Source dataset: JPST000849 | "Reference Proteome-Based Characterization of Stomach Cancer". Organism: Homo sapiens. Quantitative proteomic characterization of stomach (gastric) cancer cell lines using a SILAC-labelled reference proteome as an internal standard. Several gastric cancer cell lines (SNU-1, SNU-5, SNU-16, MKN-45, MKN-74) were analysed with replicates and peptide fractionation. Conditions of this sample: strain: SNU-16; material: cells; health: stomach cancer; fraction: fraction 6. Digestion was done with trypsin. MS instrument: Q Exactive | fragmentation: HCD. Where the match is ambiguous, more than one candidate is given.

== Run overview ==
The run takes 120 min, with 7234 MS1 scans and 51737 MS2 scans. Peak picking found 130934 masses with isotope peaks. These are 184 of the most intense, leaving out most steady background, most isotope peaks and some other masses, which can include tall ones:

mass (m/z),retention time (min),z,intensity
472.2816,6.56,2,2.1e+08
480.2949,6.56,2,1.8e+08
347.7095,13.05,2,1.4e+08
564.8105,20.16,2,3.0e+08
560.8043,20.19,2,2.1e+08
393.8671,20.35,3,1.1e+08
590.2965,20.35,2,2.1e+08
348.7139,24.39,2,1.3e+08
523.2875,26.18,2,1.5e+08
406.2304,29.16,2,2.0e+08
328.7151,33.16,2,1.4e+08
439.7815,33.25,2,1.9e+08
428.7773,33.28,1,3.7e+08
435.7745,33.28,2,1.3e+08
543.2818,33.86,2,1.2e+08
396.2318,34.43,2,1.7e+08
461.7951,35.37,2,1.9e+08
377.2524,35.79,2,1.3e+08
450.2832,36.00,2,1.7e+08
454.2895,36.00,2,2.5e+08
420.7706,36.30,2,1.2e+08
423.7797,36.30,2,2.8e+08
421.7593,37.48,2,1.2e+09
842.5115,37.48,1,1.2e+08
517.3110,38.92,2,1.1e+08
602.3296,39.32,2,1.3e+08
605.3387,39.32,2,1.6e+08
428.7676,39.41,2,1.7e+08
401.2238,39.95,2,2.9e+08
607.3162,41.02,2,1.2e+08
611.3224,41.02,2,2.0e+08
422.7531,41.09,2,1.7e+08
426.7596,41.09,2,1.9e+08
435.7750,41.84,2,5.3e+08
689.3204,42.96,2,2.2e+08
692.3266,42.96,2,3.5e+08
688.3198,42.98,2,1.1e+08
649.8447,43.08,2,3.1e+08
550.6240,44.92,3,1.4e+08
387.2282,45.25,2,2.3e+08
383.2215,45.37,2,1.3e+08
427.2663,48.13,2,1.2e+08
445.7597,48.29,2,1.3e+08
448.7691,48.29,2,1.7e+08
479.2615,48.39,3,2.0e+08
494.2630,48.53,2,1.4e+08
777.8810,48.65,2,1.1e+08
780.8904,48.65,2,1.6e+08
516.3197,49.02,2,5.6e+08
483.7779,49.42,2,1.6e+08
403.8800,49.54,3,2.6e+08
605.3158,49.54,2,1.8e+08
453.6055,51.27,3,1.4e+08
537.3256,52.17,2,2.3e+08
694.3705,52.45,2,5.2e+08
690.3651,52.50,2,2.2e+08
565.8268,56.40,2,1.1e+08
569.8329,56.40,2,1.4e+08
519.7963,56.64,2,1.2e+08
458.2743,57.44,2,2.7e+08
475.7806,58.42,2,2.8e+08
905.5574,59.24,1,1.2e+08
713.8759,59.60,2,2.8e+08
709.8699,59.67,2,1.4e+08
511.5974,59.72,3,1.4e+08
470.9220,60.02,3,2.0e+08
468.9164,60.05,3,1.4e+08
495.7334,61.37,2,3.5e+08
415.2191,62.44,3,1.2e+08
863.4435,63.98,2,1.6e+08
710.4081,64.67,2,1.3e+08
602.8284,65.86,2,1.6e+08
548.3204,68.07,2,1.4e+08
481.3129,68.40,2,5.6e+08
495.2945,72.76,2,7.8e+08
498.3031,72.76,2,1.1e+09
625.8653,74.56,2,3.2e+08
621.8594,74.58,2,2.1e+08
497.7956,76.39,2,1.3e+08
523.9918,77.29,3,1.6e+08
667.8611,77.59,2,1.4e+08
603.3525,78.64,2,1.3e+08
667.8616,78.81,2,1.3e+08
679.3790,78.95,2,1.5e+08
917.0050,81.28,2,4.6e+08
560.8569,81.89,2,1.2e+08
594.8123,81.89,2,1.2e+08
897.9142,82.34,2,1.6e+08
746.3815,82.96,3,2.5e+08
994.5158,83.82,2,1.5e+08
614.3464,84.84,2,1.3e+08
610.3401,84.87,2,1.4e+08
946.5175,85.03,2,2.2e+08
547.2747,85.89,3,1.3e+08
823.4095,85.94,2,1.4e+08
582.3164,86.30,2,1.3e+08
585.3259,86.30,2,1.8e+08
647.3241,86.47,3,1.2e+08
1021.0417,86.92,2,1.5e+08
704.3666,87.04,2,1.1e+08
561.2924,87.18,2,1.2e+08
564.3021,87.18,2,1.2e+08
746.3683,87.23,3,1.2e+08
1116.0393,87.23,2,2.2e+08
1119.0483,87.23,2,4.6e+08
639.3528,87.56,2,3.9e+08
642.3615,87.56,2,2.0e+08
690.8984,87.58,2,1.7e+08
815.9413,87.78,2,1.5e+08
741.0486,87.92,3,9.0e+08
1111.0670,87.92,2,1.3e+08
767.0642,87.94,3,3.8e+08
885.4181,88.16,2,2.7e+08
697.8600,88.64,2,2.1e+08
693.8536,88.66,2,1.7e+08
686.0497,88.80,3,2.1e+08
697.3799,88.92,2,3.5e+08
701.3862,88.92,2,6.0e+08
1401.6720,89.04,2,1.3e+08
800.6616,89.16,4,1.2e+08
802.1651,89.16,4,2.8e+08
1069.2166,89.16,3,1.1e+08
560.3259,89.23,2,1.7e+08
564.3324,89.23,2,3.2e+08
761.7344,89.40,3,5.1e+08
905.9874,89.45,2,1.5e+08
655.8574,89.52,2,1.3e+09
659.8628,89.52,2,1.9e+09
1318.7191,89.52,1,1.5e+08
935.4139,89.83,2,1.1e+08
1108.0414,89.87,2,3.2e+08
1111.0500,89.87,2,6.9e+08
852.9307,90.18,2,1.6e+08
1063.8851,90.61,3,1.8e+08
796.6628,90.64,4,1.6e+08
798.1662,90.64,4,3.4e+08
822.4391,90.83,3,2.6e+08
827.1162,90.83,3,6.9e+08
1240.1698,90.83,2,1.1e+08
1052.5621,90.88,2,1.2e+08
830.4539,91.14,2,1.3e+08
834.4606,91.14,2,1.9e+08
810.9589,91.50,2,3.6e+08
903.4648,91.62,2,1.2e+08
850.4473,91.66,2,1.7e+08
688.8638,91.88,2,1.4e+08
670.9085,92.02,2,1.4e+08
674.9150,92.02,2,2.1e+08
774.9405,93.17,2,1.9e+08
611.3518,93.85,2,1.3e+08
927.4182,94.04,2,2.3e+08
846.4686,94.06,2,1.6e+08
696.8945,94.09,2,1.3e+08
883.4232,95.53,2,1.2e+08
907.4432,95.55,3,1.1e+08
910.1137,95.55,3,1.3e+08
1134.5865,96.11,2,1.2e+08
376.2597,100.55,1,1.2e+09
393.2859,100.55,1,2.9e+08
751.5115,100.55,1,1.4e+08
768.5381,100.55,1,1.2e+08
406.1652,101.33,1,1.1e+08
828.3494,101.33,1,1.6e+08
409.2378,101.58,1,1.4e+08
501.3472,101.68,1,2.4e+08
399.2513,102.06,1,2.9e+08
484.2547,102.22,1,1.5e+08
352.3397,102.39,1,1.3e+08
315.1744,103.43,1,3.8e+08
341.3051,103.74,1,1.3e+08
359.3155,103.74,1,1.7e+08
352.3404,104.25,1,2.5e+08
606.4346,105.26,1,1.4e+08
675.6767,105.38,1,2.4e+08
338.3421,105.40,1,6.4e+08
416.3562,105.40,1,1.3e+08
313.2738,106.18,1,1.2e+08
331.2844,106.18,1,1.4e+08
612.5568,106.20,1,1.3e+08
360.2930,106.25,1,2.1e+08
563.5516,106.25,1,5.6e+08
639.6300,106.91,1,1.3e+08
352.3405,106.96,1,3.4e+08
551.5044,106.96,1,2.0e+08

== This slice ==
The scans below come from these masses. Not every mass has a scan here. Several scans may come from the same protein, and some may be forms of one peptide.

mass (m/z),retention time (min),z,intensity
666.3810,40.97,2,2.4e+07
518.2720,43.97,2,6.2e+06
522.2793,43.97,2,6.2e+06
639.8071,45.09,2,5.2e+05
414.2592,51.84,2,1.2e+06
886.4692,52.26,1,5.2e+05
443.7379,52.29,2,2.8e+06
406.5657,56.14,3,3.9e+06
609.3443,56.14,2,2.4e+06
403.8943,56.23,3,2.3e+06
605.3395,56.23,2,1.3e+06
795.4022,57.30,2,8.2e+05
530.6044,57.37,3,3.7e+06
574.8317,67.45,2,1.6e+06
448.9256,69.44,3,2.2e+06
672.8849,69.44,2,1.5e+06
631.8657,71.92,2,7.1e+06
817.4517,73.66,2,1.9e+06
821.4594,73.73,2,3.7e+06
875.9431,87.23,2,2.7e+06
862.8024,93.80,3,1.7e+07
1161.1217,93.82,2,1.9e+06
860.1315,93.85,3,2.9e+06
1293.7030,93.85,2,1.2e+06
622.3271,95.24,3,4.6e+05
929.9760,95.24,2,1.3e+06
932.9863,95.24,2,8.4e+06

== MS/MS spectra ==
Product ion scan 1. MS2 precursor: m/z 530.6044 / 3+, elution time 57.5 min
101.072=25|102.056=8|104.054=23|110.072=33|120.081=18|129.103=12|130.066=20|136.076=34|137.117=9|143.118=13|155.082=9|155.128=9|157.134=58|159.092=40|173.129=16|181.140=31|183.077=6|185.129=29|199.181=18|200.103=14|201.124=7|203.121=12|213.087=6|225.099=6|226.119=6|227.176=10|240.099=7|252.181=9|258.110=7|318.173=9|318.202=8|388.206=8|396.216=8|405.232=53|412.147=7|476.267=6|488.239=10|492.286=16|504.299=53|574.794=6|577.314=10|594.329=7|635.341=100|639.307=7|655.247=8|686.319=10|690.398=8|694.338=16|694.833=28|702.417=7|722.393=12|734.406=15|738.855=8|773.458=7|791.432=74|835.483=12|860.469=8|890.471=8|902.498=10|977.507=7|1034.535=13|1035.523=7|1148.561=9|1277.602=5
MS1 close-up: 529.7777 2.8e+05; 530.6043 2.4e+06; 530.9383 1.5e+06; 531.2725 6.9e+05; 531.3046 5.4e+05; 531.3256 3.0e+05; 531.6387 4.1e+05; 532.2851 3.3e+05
Annotation:
635.341  y5
791.432  y7
157.134  a2
405.232  y3
504.299  y4
159.092  immonium W
110.072  immonium H
181.140  y1
185.129  b2
694.833  y12-NH3²⁺
101.072  immonium Q
104.054  immonium M
694.338  y12-H2O²⁺
734.406  y6
200.103  int. AQ
1034.535  y9
203.121  y3²⁺
1148.561  y10
318.173  y5²⁺
738.855  y13²⁺
388.206  y3-NH3
318.202  y2
396.216  y7²⁺
102.056  immonium E
977.507  y8
258.110  int. QE
639.307  y11²⁺
240.099  int. QE-H2O
574.794  y10²⁺
225.099  int. SH
1277.602  y11
Proposed peptide: LAQENGWGVMVSHR[Label:13C(6)]
Chance of being right: 99%

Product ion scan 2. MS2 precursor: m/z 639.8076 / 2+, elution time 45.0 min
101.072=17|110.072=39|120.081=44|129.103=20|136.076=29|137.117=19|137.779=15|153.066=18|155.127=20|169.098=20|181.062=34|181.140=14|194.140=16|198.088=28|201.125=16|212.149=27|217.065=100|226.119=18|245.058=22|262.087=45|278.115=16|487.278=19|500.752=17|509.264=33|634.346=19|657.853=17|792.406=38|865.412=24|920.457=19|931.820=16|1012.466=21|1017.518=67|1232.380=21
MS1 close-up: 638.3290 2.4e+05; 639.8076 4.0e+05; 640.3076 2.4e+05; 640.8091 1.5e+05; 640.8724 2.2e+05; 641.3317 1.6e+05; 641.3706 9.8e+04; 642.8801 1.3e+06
Annotation:
1017.518  y9
262.087  b2
120.081  immonium F
792.406  y7
509.264  y9²⁺
198.088  b2-CH4SO
212.149  y2
245.058  b2-NH3
155.127  y1
634.346  y5
487.278  y4
137.117  y1-H2O
920.457  y8
226.119  int. PQ
101.072  immonium Q
500.752  y9-NH3²⁺
Proposed peptide: M[Oxidation]NPQSAFFQGK[Label:13C(6)15N(2)]
Chance of being right: 99%

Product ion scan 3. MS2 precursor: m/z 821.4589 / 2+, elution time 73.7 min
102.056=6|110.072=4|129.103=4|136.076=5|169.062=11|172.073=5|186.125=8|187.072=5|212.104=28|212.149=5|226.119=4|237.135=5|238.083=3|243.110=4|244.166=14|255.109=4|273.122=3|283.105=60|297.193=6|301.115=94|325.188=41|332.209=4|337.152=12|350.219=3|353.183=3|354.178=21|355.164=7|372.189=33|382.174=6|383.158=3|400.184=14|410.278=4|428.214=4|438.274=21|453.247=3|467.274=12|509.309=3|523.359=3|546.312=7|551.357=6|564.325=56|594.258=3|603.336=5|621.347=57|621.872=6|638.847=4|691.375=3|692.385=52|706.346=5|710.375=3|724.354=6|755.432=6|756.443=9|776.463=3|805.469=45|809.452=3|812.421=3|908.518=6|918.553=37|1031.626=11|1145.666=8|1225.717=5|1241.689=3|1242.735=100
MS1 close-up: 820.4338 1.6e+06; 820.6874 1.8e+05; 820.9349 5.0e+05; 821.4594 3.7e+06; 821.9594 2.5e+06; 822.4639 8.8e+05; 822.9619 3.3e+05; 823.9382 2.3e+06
Annotation:
1242.735  y13
301.115  b3
283.105  b3-H2O
621.347  y7
564.325  y6
692.385  y8
805.469  y9
325.188  int. PNI
918.553  y10
372.189  a4
212.104  int. PN
438.274  int. PNII
400.184  b4
467.274  y5
169.062  b2-H2O
546.312  y6-H2O
551.357  int. PNIII
382.174  b4-H2O
621.872  y13²⁺
102.056  a1
187.072  b2
212.149  y2
603.336  y7-H2O
172.073  int. GN
1225.717  y13-NH3
226.119  int. AGP
273.122  a3
353.183  int. PPGT
383.158  b4-NH3
594.258  b6-NH3
Proposed peptide: EGNVPNIIIAGPPGTGK[Label:13C(6)15N(2)]
Chance of being right: 99%

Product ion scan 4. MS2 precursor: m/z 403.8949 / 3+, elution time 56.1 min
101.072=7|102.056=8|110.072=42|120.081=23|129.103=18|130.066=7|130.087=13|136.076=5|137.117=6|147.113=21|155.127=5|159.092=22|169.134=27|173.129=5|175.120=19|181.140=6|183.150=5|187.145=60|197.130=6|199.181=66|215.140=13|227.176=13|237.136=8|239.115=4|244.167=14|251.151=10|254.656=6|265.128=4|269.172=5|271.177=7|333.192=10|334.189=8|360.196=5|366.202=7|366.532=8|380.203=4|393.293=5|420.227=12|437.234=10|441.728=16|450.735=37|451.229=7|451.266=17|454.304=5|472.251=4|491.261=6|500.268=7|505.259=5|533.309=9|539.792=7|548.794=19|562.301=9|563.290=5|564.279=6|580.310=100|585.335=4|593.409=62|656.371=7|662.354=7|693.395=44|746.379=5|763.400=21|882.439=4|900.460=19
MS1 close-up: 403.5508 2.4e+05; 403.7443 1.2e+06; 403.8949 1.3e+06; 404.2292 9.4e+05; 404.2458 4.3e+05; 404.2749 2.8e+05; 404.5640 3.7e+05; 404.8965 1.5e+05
Annotation:
110.072  immonium H
450.735  y7²⁺
159.092  immonium W
763.400  y6
147.113  y1
900.460  y7
548.794  y9²⁺
129.103  y1-H2O
441.728  y7-H2O²⁺
130.087  y1-NH3
420.227  y3
333.192  y2
533.309  y4
334.189  int. PVH
102.056  immonium E
366.532  y9³⁺ 13C
500.268  y8²⁺
662.354  y5
366.202  y9³⁺
539.792  y9-H2O²⁺
491.261  y8-H2O²⁺
564.279  int. PVHTE
183.150  a2
746.379  y6-NH3
Proposed peptide: LPVHTEISWK
Chance of being right: 99%

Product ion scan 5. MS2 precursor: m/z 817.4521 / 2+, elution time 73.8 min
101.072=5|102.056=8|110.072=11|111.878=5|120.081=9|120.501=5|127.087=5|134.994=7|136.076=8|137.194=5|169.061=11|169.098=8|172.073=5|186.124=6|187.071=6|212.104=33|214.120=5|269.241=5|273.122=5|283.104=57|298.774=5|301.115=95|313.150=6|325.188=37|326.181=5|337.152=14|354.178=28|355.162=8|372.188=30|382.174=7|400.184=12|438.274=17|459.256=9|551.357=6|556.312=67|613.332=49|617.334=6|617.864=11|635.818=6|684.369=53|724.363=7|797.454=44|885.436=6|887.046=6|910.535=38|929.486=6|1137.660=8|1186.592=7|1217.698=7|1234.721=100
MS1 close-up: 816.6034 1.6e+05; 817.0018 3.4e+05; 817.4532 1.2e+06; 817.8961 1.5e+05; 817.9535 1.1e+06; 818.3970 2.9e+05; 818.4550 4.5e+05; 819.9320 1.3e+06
Relative to scan 3, the neutral mass is about 8.01 Da lighter. Shared peaks include that scan's b2, b3 and b4. Shifted by that mass: scan 3's y5 to 459.256, y6 to 556.312, y7 to 613.332, y8 to 684.369, y9 to 797.454.
Annotation:
1234.721  y13
301.115  b3
556.312  y6
283.104  b3-H2O
684.369  y8
613.332  y7
797.454  y9
910.535  y10
325.188  int. PNI
212.104  int. PN
372.188  a4
438.274  int. PNII
400.184  b4
169.061  b2-H2O
617.864  y13²⁺
459.256  y5
102.056  a1
1137.660  y12
724.363  b7
1217.698  y13-NH3
382.174  b4-H2O
551.357  int. PNIII
186.124  y2-H2O
187.071  b2
313.150  int. PGTG
273.122  a3
172.073  int. GN
214.120  int. NV
Proposed peptide: EGNVPNIIIAGPPGTGK
Chance of being right: 99%

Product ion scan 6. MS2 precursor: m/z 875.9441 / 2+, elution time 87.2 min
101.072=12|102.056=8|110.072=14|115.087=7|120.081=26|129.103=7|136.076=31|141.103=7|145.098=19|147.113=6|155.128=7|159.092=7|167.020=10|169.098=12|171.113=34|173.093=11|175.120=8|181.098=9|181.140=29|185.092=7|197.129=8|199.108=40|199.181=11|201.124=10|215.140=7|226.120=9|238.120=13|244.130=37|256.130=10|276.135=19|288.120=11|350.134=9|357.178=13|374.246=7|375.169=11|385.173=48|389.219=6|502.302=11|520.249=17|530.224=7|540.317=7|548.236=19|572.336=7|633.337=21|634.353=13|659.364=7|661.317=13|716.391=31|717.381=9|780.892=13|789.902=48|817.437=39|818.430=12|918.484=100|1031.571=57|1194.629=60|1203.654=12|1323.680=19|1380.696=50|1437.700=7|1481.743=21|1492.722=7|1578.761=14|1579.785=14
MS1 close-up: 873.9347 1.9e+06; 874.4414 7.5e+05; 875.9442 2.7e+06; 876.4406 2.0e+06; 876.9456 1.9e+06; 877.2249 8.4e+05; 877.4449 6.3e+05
Annotation:
918.484  y8
1194.629  y10
1031.571  y9
1380.696  y12
789.902  y14²⁺
385.173  int. PTGE
199.108  int. PT
817.437  y7
171.113  int. PT-CO
716.391  y6
136.076  immonium Y
181.140  y1
120.081  immonium F
1481.743  y13
1323.680  y11
145.098  a2
548.236  int. PTGEY
238.120  int. PTG-H2O
661.317  int. PTGEYL
780.892  y14-H2O²⁺
169.098  int. AP
173.093  b2
288.120  int. TGE
256.130  int. PTG
350.134  int. GEY
181.098  int. PT-H2O
102.056  immonium E
197.129  int. LT-H2O
659.364  y5
215.140  int. LT
141.103  int. AP-CO
572.336  y4
Proposed peptide: TAPTGEYLTTGSFMIR[Label:13C(6)]
Chance of being right: 99%

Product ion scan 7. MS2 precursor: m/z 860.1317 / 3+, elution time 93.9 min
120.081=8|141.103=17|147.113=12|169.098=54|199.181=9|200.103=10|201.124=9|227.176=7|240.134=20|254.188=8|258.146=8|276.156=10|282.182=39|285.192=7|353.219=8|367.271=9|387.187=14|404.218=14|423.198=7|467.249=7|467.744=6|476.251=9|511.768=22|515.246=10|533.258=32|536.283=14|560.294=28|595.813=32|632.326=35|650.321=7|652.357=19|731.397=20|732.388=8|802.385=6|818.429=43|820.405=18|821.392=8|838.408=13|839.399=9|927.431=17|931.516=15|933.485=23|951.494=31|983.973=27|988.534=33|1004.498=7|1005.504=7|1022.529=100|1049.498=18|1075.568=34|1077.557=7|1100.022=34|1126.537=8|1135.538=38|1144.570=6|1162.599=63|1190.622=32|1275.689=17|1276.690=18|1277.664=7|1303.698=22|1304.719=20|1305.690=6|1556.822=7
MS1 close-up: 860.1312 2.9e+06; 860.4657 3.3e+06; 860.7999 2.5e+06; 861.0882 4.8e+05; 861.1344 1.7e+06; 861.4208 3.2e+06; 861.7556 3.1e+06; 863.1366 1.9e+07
Annotation:
1022.529  b10
1162.599  y11
169.098  int. AP
818.429  y7
282.182  int. IAP
632.326  y5
1075.568  y10
988.534  y9
533.258  y4
1190.622  b12
595.813  b12²⁺
951.494  b9
560.294  b11²⁺
933.485  b9-H2O
511.768  b10²⁺
1303.698  b13
240.134  int. APA
731.397  y6
652.357  b13²⁺
820.405  b8-H2O
1276.690  y12 13C
1275.689  y12
141.103  int. AP-CO
931.516  y8
387.187  y3-NH3
536.283  b5
404.218  y3
838.408  b8
147.113  y1
276.156  y2
515.246  y4-H2O
201.124  int. IS
199.181  int. LI-CO
476.251  b9²⁺
258.146  a3
353.219  int. IAPA
650.321  b6
1005.504  b10-NH3
467.249  b9-H2O²⁺
227.176  int. LI
423.198  b4
Proposed peptide: AVDHINSTIAPALISSGLSVVEQEK
Chance of being right: 99%

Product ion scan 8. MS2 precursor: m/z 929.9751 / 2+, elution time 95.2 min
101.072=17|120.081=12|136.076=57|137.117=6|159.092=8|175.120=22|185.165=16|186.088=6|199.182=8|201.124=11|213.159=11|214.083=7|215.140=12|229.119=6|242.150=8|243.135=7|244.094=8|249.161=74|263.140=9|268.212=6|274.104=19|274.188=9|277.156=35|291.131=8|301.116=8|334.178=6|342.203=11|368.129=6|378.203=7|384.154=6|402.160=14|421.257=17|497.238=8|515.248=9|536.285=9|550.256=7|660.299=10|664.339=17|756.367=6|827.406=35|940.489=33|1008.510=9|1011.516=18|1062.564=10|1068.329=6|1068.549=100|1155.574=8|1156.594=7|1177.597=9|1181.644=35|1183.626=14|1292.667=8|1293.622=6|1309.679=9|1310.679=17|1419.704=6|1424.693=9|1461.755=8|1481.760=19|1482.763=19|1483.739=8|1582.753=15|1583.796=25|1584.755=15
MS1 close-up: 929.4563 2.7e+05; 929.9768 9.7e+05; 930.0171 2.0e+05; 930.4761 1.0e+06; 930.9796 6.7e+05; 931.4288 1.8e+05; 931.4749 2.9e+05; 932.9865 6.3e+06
Annotation:
1068.549  y9
249.161  a2
136.076  immonium Y
827.406  y6
277.156  b2
1181.644  y10
940.489  y7
175.120  y1
1482.763  y13 13C
1481.760  y13
274.104  int. TGD
1011.516  y8
664.339  y5
101.072  immonium Q
421.257  y3
402.160  int. TGDQ
215.140  int. IT
120.081  immonium F
660.299  b6-H2O
1177.597  b11-H2O
1309.679  y11
536.285  y4
274.188  y2
244.094  int. DQ
301.116  int. GDQ
242.150  int. QL
1292.667  y11-NH3
378.203  b3
550.256  b5
Proposed peptide: YITGDQLGALYQDFVR
Chance of being right: 99%

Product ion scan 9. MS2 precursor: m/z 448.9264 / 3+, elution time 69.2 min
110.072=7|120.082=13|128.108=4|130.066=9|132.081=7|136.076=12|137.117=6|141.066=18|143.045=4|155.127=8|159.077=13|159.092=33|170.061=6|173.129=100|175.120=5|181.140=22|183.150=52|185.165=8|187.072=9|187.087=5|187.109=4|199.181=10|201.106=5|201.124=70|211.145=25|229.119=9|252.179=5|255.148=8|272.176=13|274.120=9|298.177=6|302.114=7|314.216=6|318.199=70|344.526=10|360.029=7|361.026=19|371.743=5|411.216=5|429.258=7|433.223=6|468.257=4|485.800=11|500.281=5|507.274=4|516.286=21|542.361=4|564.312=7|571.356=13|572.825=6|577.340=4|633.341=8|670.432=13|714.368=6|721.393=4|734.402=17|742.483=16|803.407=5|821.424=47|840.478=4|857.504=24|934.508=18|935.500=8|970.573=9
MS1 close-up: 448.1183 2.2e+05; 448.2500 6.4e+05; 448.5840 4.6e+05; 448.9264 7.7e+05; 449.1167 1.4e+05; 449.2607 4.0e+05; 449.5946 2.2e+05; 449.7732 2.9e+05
Annotation:
173.129  a2
318.199  y2
201.124  b2
183.150  int. LP-CO
821.424  y7
211.145  int. LP
181.140  y1
516.286  y9²⁺
934.508  y8
344.526  y9³⁺
229.119  int. LD
633.341  y5
110.072  immonium H
564.312  y10-NH3²⁺
572.825  y10²⁺
433.223  y3
298.177  int. PLS
411.216  y7²⁺
803.407  y7-H2O
507.274  y9-H2O²⁺
Proposed peptide: SLLPLSTSLDHR[Label:13C(6)]
Chance of being right: 99%

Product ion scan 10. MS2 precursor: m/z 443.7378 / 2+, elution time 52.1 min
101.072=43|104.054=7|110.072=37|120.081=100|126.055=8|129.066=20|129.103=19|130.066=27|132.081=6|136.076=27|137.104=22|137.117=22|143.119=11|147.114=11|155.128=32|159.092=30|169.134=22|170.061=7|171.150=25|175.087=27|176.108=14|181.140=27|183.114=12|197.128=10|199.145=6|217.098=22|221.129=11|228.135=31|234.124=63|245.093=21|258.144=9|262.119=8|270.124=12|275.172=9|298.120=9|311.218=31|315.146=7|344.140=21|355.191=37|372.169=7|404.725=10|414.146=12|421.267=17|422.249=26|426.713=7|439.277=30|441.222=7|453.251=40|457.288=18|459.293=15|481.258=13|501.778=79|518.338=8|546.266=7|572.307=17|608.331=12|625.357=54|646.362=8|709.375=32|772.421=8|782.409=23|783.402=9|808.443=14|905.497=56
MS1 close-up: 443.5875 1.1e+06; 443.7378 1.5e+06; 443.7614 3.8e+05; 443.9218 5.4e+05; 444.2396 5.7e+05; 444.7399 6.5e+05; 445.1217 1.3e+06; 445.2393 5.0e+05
Annotation:
120.081  immonium F
234.124  a2
625.357  y5
101.072  immonium Q
155.128  y1
311.218  y3
439.277  y4
159.092  immonium W
422.249  y4-NH3
137.117  y1-H2O
245.093  b2-NH3
421.267  y4-H2O
608.331  y5-NH3
772.421  y6
262.119  b2
372.169  int. WQG
Proposed peptide: NFWQGVK[Label:13C(6)15N(2)]
Chance of being right: 99%

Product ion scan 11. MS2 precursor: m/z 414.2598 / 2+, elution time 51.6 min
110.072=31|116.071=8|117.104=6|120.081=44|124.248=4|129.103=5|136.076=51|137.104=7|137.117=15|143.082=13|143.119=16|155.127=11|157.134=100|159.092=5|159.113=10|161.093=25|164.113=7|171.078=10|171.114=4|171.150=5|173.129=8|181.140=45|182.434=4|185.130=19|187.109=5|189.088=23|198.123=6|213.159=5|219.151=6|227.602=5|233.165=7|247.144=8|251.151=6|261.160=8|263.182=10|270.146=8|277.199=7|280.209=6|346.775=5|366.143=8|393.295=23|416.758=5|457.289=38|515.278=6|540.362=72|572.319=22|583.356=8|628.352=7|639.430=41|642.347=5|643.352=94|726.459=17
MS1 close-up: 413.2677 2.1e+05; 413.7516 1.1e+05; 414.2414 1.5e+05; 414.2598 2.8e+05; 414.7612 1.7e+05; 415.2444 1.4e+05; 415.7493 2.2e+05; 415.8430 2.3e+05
Annotation:
540.362  y4
181.140  y1
120.081  immonium F
639.430  y5
161.093  a2
189.088  b2
393.295  y3
726.459  y6
263.182  y2-NH3
171.078  b2-H2O
270.146  b3-H2O
164.113  y1-NH3
280.209  y2
Proposed peptide: TSVFLVR[Label:13C(6)]
Chance of being right: 99%

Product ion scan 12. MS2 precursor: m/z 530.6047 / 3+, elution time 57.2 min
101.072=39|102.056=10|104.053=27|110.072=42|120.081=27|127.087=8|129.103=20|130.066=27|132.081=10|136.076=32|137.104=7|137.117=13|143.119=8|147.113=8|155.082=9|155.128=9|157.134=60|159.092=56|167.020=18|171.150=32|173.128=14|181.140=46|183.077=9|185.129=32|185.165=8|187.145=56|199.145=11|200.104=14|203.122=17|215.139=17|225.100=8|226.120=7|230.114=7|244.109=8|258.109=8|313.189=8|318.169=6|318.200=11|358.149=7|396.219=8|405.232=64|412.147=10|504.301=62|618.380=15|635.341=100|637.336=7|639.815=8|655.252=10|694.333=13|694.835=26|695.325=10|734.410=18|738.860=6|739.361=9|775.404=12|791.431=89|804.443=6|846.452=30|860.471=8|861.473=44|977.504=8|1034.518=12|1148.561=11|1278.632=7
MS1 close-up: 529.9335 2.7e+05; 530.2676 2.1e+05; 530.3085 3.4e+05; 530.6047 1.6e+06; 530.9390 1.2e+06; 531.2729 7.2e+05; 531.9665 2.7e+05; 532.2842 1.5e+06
The same precursor as scan 1 and at about the same time. The peaks in common include that scan's y3²⁺, y4, y5, y6, y7, y7²⁺, y8 and y13²⁺.
Annotation:
635.341  y5
791.431  y7
405.232  y3
504.301  y4
157.134  a2
159.092  immonium W
181.140  y1
110.072  immonium H
101.072  immonium Q
185.129  b2
104.053  immonium M
694.835  y12-NH3²⁺
734.410  y6
203.122  y3²⁺
200.104  int. AQ
694.333  y12-H2O²⁺
318.200  y2
102.056  immonium E
739.361  y13²⁺ 13C
396.219  y7²⁺
977.504  y8
313.189  b3
258.109  int. QE
244.109  int. GW
225.100  int. SH
230.114  int. QE-CO
738.860  y13²⁺
Proposed peptide: LAQENGWGVMVSHR[Label:13C(6)]
Chance of being right: 99%

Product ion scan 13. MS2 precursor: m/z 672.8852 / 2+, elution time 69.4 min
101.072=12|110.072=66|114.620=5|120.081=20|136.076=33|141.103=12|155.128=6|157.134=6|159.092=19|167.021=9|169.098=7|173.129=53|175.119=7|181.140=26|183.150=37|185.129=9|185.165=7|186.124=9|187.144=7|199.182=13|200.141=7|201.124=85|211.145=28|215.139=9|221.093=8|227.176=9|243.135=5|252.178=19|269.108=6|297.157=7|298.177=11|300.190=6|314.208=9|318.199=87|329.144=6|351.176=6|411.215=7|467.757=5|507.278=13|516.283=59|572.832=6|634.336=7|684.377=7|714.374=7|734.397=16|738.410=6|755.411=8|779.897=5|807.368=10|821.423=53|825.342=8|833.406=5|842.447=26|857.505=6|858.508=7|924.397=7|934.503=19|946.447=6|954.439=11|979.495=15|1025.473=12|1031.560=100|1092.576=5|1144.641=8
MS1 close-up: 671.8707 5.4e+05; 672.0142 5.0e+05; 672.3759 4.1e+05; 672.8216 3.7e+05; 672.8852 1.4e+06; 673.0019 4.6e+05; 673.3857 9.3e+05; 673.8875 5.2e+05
The same neutral mass as scan 9, in a different charge state and at about the same time. The peaks in common include scan 9's b2, y1, y2, y7, y7²⁺, y8 and y9²⁺.
Annotation:
1031.560  y9
318.199  y2
201.124  b2
110.072  immonium H
516.283  y9²⁺
173.129  a2
821.423  y7
183.150  int. LP-CO
211.145  int. LP
181.140  y1
934.503  y8
734.397  y6
507.278  y9-H2O²⁺
199.182  int. LL-CO
298.177  int. PLS
227.176  int. LL
314.208  b3
1144.641  y10
411.215  y7²⁺
300.190  y2-H2O
467.757  y8²⁺
Proposed peptide: SLLPLSTSLDHR[Label:13C(6)]
Chance of being right: 99%

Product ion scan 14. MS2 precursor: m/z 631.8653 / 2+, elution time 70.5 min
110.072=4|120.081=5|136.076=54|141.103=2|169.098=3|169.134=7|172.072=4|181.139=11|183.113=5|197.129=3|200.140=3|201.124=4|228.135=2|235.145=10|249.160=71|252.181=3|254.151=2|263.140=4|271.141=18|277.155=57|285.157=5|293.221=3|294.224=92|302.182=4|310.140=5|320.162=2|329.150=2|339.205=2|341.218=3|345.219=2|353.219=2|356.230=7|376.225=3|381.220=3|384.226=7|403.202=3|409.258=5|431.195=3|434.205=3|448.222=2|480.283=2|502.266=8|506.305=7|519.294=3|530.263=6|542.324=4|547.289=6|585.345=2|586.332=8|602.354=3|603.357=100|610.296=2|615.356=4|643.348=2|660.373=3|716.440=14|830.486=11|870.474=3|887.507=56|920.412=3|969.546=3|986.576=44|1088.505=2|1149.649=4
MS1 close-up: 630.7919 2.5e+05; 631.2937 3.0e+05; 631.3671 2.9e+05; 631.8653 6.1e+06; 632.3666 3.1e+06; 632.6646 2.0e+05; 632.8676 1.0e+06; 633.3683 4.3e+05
Annotation:
603.357  y5
294.224  y2
249.160  a2
277.155  b2
887.507  y8
136.076  immonium Y
986.576  y9
271.141  int. VGN
716.440  y6
181.139  y1
830.486  y7
235.145  int. YV-CO
586.332  y5-NH3
506.305  y4
384.226  int. VGNL
530.263  b5-NH3
547.289  b5
285.157  int. GNL
310.140  int. PPD
172.072  int. GN
263.140  int. YV
302.182  y5²⁺
1149.649  y10
870.474  y8-NH3
660.373  b6
376.225  b3
519.294  a5
969.546  y9-NH3
200.140  int. NL-CO
434.205  int. YVGN
228.135  int. NL
320.162  int. YVG
585.345  y5-H2O
643.348  b6-NH3
Proposed peptide: IYVGNLPPDIR[Label:13C(6)]
Chance of being right: 99%

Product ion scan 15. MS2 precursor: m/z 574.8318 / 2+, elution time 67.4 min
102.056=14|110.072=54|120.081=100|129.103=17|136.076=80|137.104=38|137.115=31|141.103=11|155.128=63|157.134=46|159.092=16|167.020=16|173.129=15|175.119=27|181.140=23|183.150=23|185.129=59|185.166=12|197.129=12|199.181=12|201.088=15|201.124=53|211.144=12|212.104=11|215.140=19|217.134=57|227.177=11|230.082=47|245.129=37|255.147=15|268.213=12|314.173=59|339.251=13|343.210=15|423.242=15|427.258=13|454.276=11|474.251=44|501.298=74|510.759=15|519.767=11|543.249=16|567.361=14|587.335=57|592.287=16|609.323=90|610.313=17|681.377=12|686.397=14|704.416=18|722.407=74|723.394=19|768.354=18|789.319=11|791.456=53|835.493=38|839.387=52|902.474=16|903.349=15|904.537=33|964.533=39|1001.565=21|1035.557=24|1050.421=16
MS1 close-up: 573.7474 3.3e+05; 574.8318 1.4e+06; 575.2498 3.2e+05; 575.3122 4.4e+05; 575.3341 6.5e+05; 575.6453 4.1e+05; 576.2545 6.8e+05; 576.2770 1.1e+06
Annotation:
609.323  y4
722.407  y5
314.173  b3
185.129  b2
157.134  a2
964.533  y7
835.493  y6
181.140  y1
159.092  immonium W
423.242  y3
102.056  immonium E
427.258  b4
Proposed peptide: LAEIIWQNR[Label:13C(6)]
Chance of being right: 99%

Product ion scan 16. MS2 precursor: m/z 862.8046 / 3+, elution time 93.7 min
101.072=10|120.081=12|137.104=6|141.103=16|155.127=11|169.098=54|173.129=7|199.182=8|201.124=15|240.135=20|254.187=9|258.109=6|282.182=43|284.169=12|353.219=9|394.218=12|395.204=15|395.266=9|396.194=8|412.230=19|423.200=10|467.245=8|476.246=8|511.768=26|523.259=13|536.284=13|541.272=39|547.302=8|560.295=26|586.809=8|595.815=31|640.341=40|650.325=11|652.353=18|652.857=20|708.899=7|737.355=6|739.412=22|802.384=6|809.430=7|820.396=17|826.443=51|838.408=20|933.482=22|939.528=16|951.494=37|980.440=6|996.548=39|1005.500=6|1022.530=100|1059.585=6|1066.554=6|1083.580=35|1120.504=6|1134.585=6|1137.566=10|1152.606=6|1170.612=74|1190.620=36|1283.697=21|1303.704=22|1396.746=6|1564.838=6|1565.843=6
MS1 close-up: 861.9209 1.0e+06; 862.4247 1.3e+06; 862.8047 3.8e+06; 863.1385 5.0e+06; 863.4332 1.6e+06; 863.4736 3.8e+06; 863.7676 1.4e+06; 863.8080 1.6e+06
Against scan 7, the neutral mass is about 8.02 Da heavier. Recurring here: scan 7's b9²⁺, b10, b10²⁺, b11²⁺, b12, b12²⁺, b13 and b13²⁺. Shifted by that mass: scan 7's y1 to 155.127, y2 to 284.169, y3 to 412.230, y4 to 541.272, y5 to 640.341.
Annotation:
1022.530  b10
1170.612  y11
169.098  int. AP
826.443  y7
282.182  int. IAP
640.341  y5
541.272  y4
996.548  y9
951.494  b9
1190.620  b12
1083.580  y10
595.815  b12²⁺
560.295  b11²⁺
511.768  b10²⁺
933.482  b9-H2O
1303.704  b13
739.412  y6
1283.697  y12
652.857  b13²⁺ 13C
240.135  int. APA
838.408  b8
412.230  y3
652.353  b13²⁺
820.396  b8-H2O
939.528  y8
141.103  int. AP-CO
395.204  y3-NH3
201.124  int. IS
536.284  b5
523.259  y4-H2O
284.169  y2
394.218  y3-H2O
155.127  y1
650.325  b6
423.200  b4
101.072  immonium Q
395.266  int. PALI
353.219  int. IAPA
467.245  b9-H2O²⁺
476.246  b9²⁺
586.809  b12-H2O²⁺
173.129  int. IS-CO
708.899  b14²⁺
737.355  b7
1066.554  y10-NH3
1152.606  y11-H2O
258.109  int. EQ
1005.500  b10-NH3
Proposed peptide: AVDHINSTIAPALISSGLSVVEQEK[Label:13C(6)15N(2)]
Chance of being right: 99%

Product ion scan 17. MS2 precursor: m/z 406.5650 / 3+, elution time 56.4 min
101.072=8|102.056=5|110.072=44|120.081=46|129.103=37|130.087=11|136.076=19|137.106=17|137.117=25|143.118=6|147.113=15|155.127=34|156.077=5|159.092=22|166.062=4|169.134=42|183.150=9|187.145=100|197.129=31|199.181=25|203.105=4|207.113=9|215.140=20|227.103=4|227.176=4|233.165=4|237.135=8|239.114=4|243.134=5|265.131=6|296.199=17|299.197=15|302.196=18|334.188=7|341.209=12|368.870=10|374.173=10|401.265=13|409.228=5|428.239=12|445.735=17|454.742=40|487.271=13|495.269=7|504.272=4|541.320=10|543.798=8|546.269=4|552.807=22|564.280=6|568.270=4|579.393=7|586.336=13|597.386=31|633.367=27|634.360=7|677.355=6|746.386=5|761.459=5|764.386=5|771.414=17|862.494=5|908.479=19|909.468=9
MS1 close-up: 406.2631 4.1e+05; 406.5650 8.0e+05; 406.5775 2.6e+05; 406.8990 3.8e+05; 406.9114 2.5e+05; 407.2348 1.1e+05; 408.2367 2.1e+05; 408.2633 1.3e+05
Relative to scan 4, this peptide measures about 8.01 Da heavier. Shifted by that mass: scan 4's y1 to 155.127, y2 to 341.209, y3 to 428.239, y4 to 541.320, y6 to 771.414.
Annotation:
110.072  immonium H
454.742  y7²⁺
155.127  y1
137.117  y1-H2O
159.092  immonium W
552.807  y9²⁺
908.479  y7
771.414  y6
445.735  y7-H2O²⁺
341.209  y2
428.239  y3
368.870  y9³⁺
541.320  y4
183.150  a2
543.798  y9-H2O²⁺
495.269  y8-H2O²⁺
334.188  int. PVH
677.355  b6
564.280  int. PVHTE
102.056  immonium E
504.272  y8²⁺
Proposed peptide: LPVHTEISWK[Label:13C(6)15N(2)]
Chance of being right: 99%

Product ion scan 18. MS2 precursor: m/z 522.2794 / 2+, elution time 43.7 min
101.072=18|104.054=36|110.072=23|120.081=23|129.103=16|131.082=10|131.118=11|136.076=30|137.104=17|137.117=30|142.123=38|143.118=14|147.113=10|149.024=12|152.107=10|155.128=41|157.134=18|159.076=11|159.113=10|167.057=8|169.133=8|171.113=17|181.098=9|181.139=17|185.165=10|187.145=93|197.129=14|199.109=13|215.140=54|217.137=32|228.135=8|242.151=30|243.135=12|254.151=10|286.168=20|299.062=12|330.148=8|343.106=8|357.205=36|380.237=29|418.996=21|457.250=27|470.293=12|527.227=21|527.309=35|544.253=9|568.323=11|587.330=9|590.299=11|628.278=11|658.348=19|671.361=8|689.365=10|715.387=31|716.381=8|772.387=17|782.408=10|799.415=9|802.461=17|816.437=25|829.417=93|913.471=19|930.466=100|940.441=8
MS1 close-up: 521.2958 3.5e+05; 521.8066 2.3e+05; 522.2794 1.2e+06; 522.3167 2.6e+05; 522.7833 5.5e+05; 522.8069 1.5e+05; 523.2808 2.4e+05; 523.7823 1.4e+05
Annotation:
930.466  y9
187.145  a2
829.417  y8
215.140  b2
155.128  y1
357.205  y3
104.054  immonium M
527.309  y5
137.117  y1-H2O
242.151  int. GLA
286.168  y2
658.348  y6
171.113  int. GL
772.387  y7
143.118  int. GL-CO
197.129  b2-H2O
470.293  y4
159.076  int. TG
131.082  int. TG-CO
254.151  b3-H2O
Proposed peptide: ITGNMGLAMK[Label:13C(6)15N(2)]
Chance of being right: 99%

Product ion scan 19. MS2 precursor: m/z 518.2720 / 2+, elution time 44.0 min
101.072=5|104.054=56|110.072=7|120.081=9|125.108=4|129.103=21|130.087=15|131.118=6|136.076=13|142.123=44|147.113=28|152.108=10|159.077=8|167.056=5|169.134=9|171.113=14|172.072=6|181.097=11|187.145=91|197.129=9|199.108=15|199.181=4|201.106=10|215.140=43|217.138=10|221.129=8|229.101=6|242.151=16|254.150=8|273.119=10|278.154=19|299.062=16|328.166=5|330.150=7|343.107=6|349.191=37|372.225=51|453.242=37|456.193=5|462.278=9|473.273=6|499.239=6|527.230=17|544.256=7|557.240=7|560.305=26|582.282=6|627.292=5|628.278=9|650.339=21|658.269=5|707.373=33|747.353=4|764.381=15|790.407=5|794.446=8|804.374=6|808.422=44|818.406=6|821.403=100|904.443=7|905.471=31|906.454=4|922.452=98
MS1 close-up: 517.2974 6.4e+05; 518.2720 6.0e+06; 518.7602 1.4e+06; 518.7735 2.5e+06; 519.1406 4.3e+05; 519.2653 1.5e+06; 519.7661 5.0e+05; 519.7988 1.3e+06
Relative to scan 18, this peptide measures about 8.01 Da lighter. Recurring here: that scan's b2. Shifted by that mass: that scan's y1 to 147.113, y2 to 278.154, y3 to 349.191, y4 to 462.278, y6 to 650.339.
Annotation:
821.403  y8
922.452  y9
187.145  a2
104.054  immonium M
215.140  b2
349.191  y3
147.113  y1
650.339  y6
129.103  y1-H2O
278.154  y2
242.151  int. GLA
130.087  y1-NH3
764.381  y7
171.113  int. GL
273.119  int. TGN
462.278  y4
197.129  b2-H2O
159.077  int. TG
254.150  b3-H2O
557.240  b6-NH3
904.443  y9-H2O
804.374  y8-NH3
499.239  b5-H2O
172.072  int. GN
747.353  y7-NH3
Proposed peptide: ITGNMGLAMK
Chance of being right: 99%
Likely also present: MPTFSTPGAK, 2+, precursor 518.76. Ions: b2 229.101, b3 330.150, y4 372.225, y5 473.273, y6 560.305, y7 707.373, y8 808.422, y9 905.471

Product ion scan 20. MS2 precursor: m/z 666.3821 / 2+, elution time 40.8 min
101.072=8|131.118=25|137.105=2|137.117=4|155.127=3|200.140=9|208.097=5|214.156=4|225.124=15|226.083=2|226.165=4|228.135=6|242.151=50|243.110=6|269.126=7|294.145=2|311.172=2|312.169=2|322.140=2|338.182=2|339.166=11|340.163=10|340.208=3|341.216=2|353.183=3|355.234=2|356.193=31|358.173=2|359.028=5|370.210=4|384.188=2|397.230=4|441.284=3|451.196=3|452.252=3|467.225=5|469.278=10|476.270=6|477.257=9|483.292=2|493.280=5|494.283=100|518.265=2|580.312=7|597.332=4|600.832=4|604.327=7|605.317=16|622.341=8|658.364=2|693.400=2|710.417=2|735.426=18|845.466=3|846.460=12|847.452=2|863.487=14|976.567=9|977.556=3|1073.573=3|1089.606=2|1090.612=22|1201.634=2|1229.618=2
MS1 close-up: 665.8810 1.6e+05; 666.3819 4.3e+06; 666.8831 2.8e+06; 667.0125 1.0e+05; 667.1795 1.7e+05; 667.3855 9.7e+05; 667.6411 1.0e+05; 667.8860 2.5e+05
Annotation:
494.283  y5
242.151  b2
356.193  b3
1090.612  y10
735.426  y7
605.317  y6-NH3
225.124  b2-NH3
863.487  y8
846.460  y8-NH3
339.166  b3-NH3
340.163  int. PGNA
469.278  b4
976.567  y9
477.257  y5-NH3
200.140  int. NL-CO
101.072  immonium Q
622.341  y6
580.312  b5-NH3
269.126  int. PGN
228.135  int. NL
243.110  int. QN
597.332  b5
214.156  a2
397.230  y4
226.165  y2
137.117  y1-H2O
370.210  int. QLQ
155.127  y1
441.284  a4
452.252  b4-NH3
340.208  y3
338.182  b3-H2O
693.400  b6-NH3
710.417  b6
1201.634  y11-NH3
483.292  int. LQLQ
355.234  int. LQL
Proposed peptide: LQNLQLQPGNAK[Label:13C(6)15N(2)]
Chance of being right: 99%

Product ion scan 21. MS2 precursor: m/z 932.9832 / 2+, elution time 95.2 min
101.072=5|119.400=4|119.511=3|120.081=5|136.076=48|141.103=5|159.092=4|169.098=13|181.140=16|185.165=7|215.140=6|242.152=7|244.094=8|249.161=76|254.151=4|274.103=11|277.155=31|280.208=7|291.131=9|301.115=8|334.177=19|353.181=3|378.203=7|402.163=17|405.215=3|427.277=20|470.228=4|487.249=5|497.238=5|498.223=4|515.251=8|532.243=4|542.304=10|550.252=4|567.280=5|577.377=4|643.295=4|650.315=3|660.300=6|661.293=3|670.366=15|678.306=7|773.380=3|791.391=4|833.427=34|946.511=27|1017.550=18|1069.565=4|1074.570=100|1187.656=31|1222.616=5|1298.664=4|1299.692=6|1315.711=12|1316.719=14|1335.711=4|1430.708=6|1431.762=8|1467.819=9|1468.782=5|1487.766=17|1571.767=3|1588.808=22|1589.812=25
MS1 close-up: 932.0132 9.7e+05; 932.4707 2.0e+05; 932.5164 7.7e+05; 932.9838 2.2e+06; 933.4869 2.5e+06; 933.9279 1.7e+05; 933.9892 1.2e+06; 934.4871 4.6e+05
Against scan 8, this peptide measures about 6.02 Da heavier. The peaks in common include that scan's b2, b3 and b5. Moved by the same mass: that scan's y1 to 181.140, y2 to 280.208, y3 to 427.277, y4 to 542.304, y5 to 670.366.
Annotation:
1074.570  y9
249.161  a2
136.076  immonium Y
833.427  y6
277.155  b2
1187.656  y10
946.511  y7
1589.812  y14 13C
1588.808  y14
427.277  y3
1017.550  y8
402.163  int. TGDQ
1487.766  y13
181.140  y1
670.366  y5
1316.719  y11 13C
1315.711  y11
274.103  int. TGD
542.304  y4
301.115  int. GDQ
244.094  int. DQ
678.306  b6
378.203  b3
280.208  y2
242.152  int. QL
215.140  int. IT
660.300  b6-H2O
101.072  immonium Q
120.081  immonium F
550.252  b5
532.243  b5-H2O
791.391  b7
405.215  int. LYQ
650.315  a6
773.380  b7-H2O
Proposed peptide: YITGDQLGALYQDFVR[Label:13C(6)]
Chance of being right: 99%

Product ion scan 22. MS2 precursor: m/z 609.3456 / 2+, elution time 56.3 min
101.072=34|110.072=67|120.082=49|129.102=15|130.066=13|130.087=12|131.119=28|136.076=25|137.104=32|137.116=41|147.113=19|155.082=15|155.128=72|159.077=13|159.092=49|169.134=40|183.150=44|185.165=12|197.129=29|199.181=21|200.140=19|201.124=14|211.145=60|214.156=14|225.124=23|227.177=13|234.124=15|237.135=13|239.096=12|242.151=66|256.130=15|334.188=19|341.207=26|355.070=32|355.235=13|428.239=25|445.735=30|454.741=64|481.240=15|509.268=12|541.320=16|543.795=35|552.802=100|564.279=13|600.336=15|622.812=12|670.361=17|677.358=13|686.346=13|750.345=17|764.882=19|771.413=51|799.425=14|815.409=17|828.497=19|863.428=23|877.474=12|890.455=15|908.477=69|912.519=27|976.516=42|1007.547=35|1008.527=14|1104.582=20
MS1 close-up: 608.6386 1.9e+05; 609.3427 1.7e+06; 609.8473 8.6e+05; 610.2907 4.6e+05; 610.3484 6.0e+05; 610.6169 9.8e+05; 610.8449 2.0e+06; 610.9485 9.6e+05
Same neutral mass as scan 17, at another charge and at about the same time. The peaks in common include scan 17's y1, y2, y3, y4, y6, y7, y7²⁺ and y9²⁺.
Annotation:
552.802  y9²⁺
155.128  y1
908.477  y7
110.072  immonium H
454.741  y7²⁺
211.145  b2
771.413  y6
159.092  immonium W
183.150  a2
137.116  y1-H2O
169.134  int. PV-CO
543.795  y9-H2O²⁺
1007.547  y8
445.735  y7-H2O²⁺
197.129  int. PV
341.207  y2
428.239  y3
1104.582  y9
334.188  int. PVH
670.361  y5
541.320  y4
481.240  int. HTEI
890.455  y7-H2O
600.336  precursor-H2O²⁺
201.124  int. IS
564.279  int. PVHTE
237.135  int. VH
677.358  b6
877.474  b8
Proposed peptide: LPVHTEISWK[Label:13C(6)15N(2)]
Chance of being right: 99%

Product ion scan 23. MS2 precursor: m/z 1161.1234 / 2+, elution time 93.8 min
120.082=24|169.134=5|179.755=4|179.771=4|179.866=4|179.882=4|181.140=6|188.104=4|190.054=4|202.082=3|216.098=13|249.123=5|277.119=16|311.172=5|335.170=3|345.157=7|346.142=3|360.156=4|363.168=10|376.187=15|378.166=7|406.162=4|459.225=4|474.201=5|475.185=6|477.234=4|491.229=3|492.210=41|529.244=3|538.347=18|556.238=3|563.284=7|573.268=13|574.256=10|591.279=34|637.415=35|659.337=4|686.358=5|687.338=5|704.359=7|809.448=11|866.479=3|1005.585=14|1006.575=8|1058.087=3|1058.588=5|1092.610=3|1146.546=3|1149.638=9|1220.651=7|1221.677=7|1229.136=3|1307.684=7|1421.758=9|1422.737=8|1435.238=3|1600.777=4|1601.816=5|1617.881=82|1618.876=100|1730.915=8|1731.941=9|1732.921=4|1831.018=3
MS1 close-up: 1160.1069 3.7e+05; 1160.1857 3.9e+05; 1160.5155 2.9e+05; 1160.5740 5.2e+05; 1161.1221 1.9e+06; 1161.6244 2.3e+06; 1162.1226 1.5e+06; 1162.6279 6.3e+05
Annotation:
1618.876  y16 13C
1617.881  y16
492.210  b4
637.415  y5
591.279  b5
120.082  immonium F
538.347  y4
277.119  int. FE
376.187  int. FEV
1005.585  y9
216.098  b2
573.268  b5-H2O
574.256  b5-NH3
363.168  b3
1149.638  y11
1421.758  y14
345.157  b3-H2O
563.284  a5
704.359  b6
378.166  int. TFE
475.185  b4-NH3
181.140  y1
687.338  b6-NH3
249.123  int. TF
311.172  int. PVN
474.201  b4-H2O
686.358  b6-H2O
477.234  int. TFEV
188.104  a2
360.156  int. TFE-H2O
459.225  int. DVPF
346.142  b3-NH3
335.170  a3
1092.610  y10
202.082  int. NS
Proposed peptide: NTFEVIPVNSAGSPVGDVPFIR[Label:13C(6)]
Chance of being right: 99%

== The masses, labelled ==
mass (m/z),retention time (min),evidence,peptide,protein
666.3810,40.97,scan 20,LQNLQLQPGNAK[Label:13C(6)15N(2)],SCP2
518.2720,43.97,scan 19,ITGNMGLAMK,SCP2
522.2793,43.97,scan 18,ITGNMGLAMK[Label:13C(6)15N(2)],SCP2
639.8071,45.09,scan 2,M[Oxidation]NPQSAFFQGK[Label:13C(6)15N(2)],SCP2
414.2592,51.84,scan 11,TSVFLVR[Label:13C(6)],GEMIN5
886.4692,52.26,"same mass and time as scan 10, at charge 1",NFWQGVK[Label:13C(6)15N(2)],GEMIN5
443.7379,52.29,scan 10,NFWQGVK[Label:13C(6)15N(2)],GEMIN5
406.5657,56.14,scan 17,LPVHTEISWK[Label:13C(6)15N(2)],GEMIN5
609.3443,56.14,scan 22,LPVHTEISWK[Label:13C(6)15N(2)],GEMIN5
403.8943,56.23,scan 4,LPVHTEISWK,GEMIN5
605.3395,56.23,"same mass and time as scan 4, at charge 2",LPVHTEISWK,GEMIN5
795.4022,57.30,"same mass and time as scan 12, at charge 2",LAQENGWGVMVSHR[Label:13C(6)],ENO2
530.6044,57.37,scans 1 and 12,LAQENGWGVMVSHR[Label:13C(6)],ENO2
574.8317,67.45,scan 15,LAEIIWQNR[Label:13C(6)],STAT5A (or a close relative)
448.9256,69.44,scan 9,SLLPLSTSLDHR[Label:13C(6)],GEMIN5
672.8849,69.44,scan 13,SLLPLSTSLDHR[Label:13C(6)],GEMIN5
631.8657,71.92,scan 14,IYVGNLPPDIR[Label:13C(6)],SRSF1
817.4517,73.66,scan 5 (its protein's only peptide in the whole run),EGNVPNIIIAGPPGTGK,RFC2 (rests on one peptide)
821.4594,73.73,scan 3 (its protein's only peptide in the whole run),EGNVPNIIIAGPPGTGK[Label:13C(6)15N(2)],RFC2 (rests on one peptide)
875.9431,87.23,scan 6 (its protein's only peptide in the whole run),TAPTGEYLTTGSFMIR[Label:13C(6)],NEMF (rests on one peptide)
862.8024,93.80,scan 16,AVDHINSTIAPALISSGLSVVEQEK[Label:13C(6)15N(2)],ENO2
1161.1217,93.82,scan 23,NTFEVIPVNSAGSPVGDVPFIR[Label:13C(6)],DIP2B
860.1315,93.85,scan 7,AVDHINSTIAPALISSGLSVVEQEK,ENO2
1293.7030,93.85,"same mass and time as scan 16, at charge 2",AVDHINSTIAPALISSGLSVVEQEK[Label:13C(6)15N(2)],ENO2
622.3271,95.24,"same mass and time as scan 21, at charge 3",YITGDQLGALYQDFVR[Label:13C(6)],ENO2
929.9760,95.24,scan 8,YITGDQLGALYQDFVR,ENO2
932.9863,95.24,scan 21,YITGDQLGALYQDFVR[Label:13C(6)],ENO2

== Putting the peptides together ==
- Scans 1, 7, 8, 12, 16 and 21: 3 peptides of Gamma-enolase (ENO2, P09104). These scans cover residues 65-89, 270-285 and 359-372 of its 434 residues.
- Scans 2, 18, 19 and 20: 3 peptides of Sterol carrier protein 2 (SCP2, P22307). These scans cover residues 512-522 and 525-546 of its 547 residues.
- Scans 4, 9, 10, 11, 13, 17 and 22: 4 peptides of Gem-associated protein 5 (GEMIN5, Q8TEQ6). These scans cover residues 34-40, 420-426, 536-545 and 847-858 of its 1508 residues.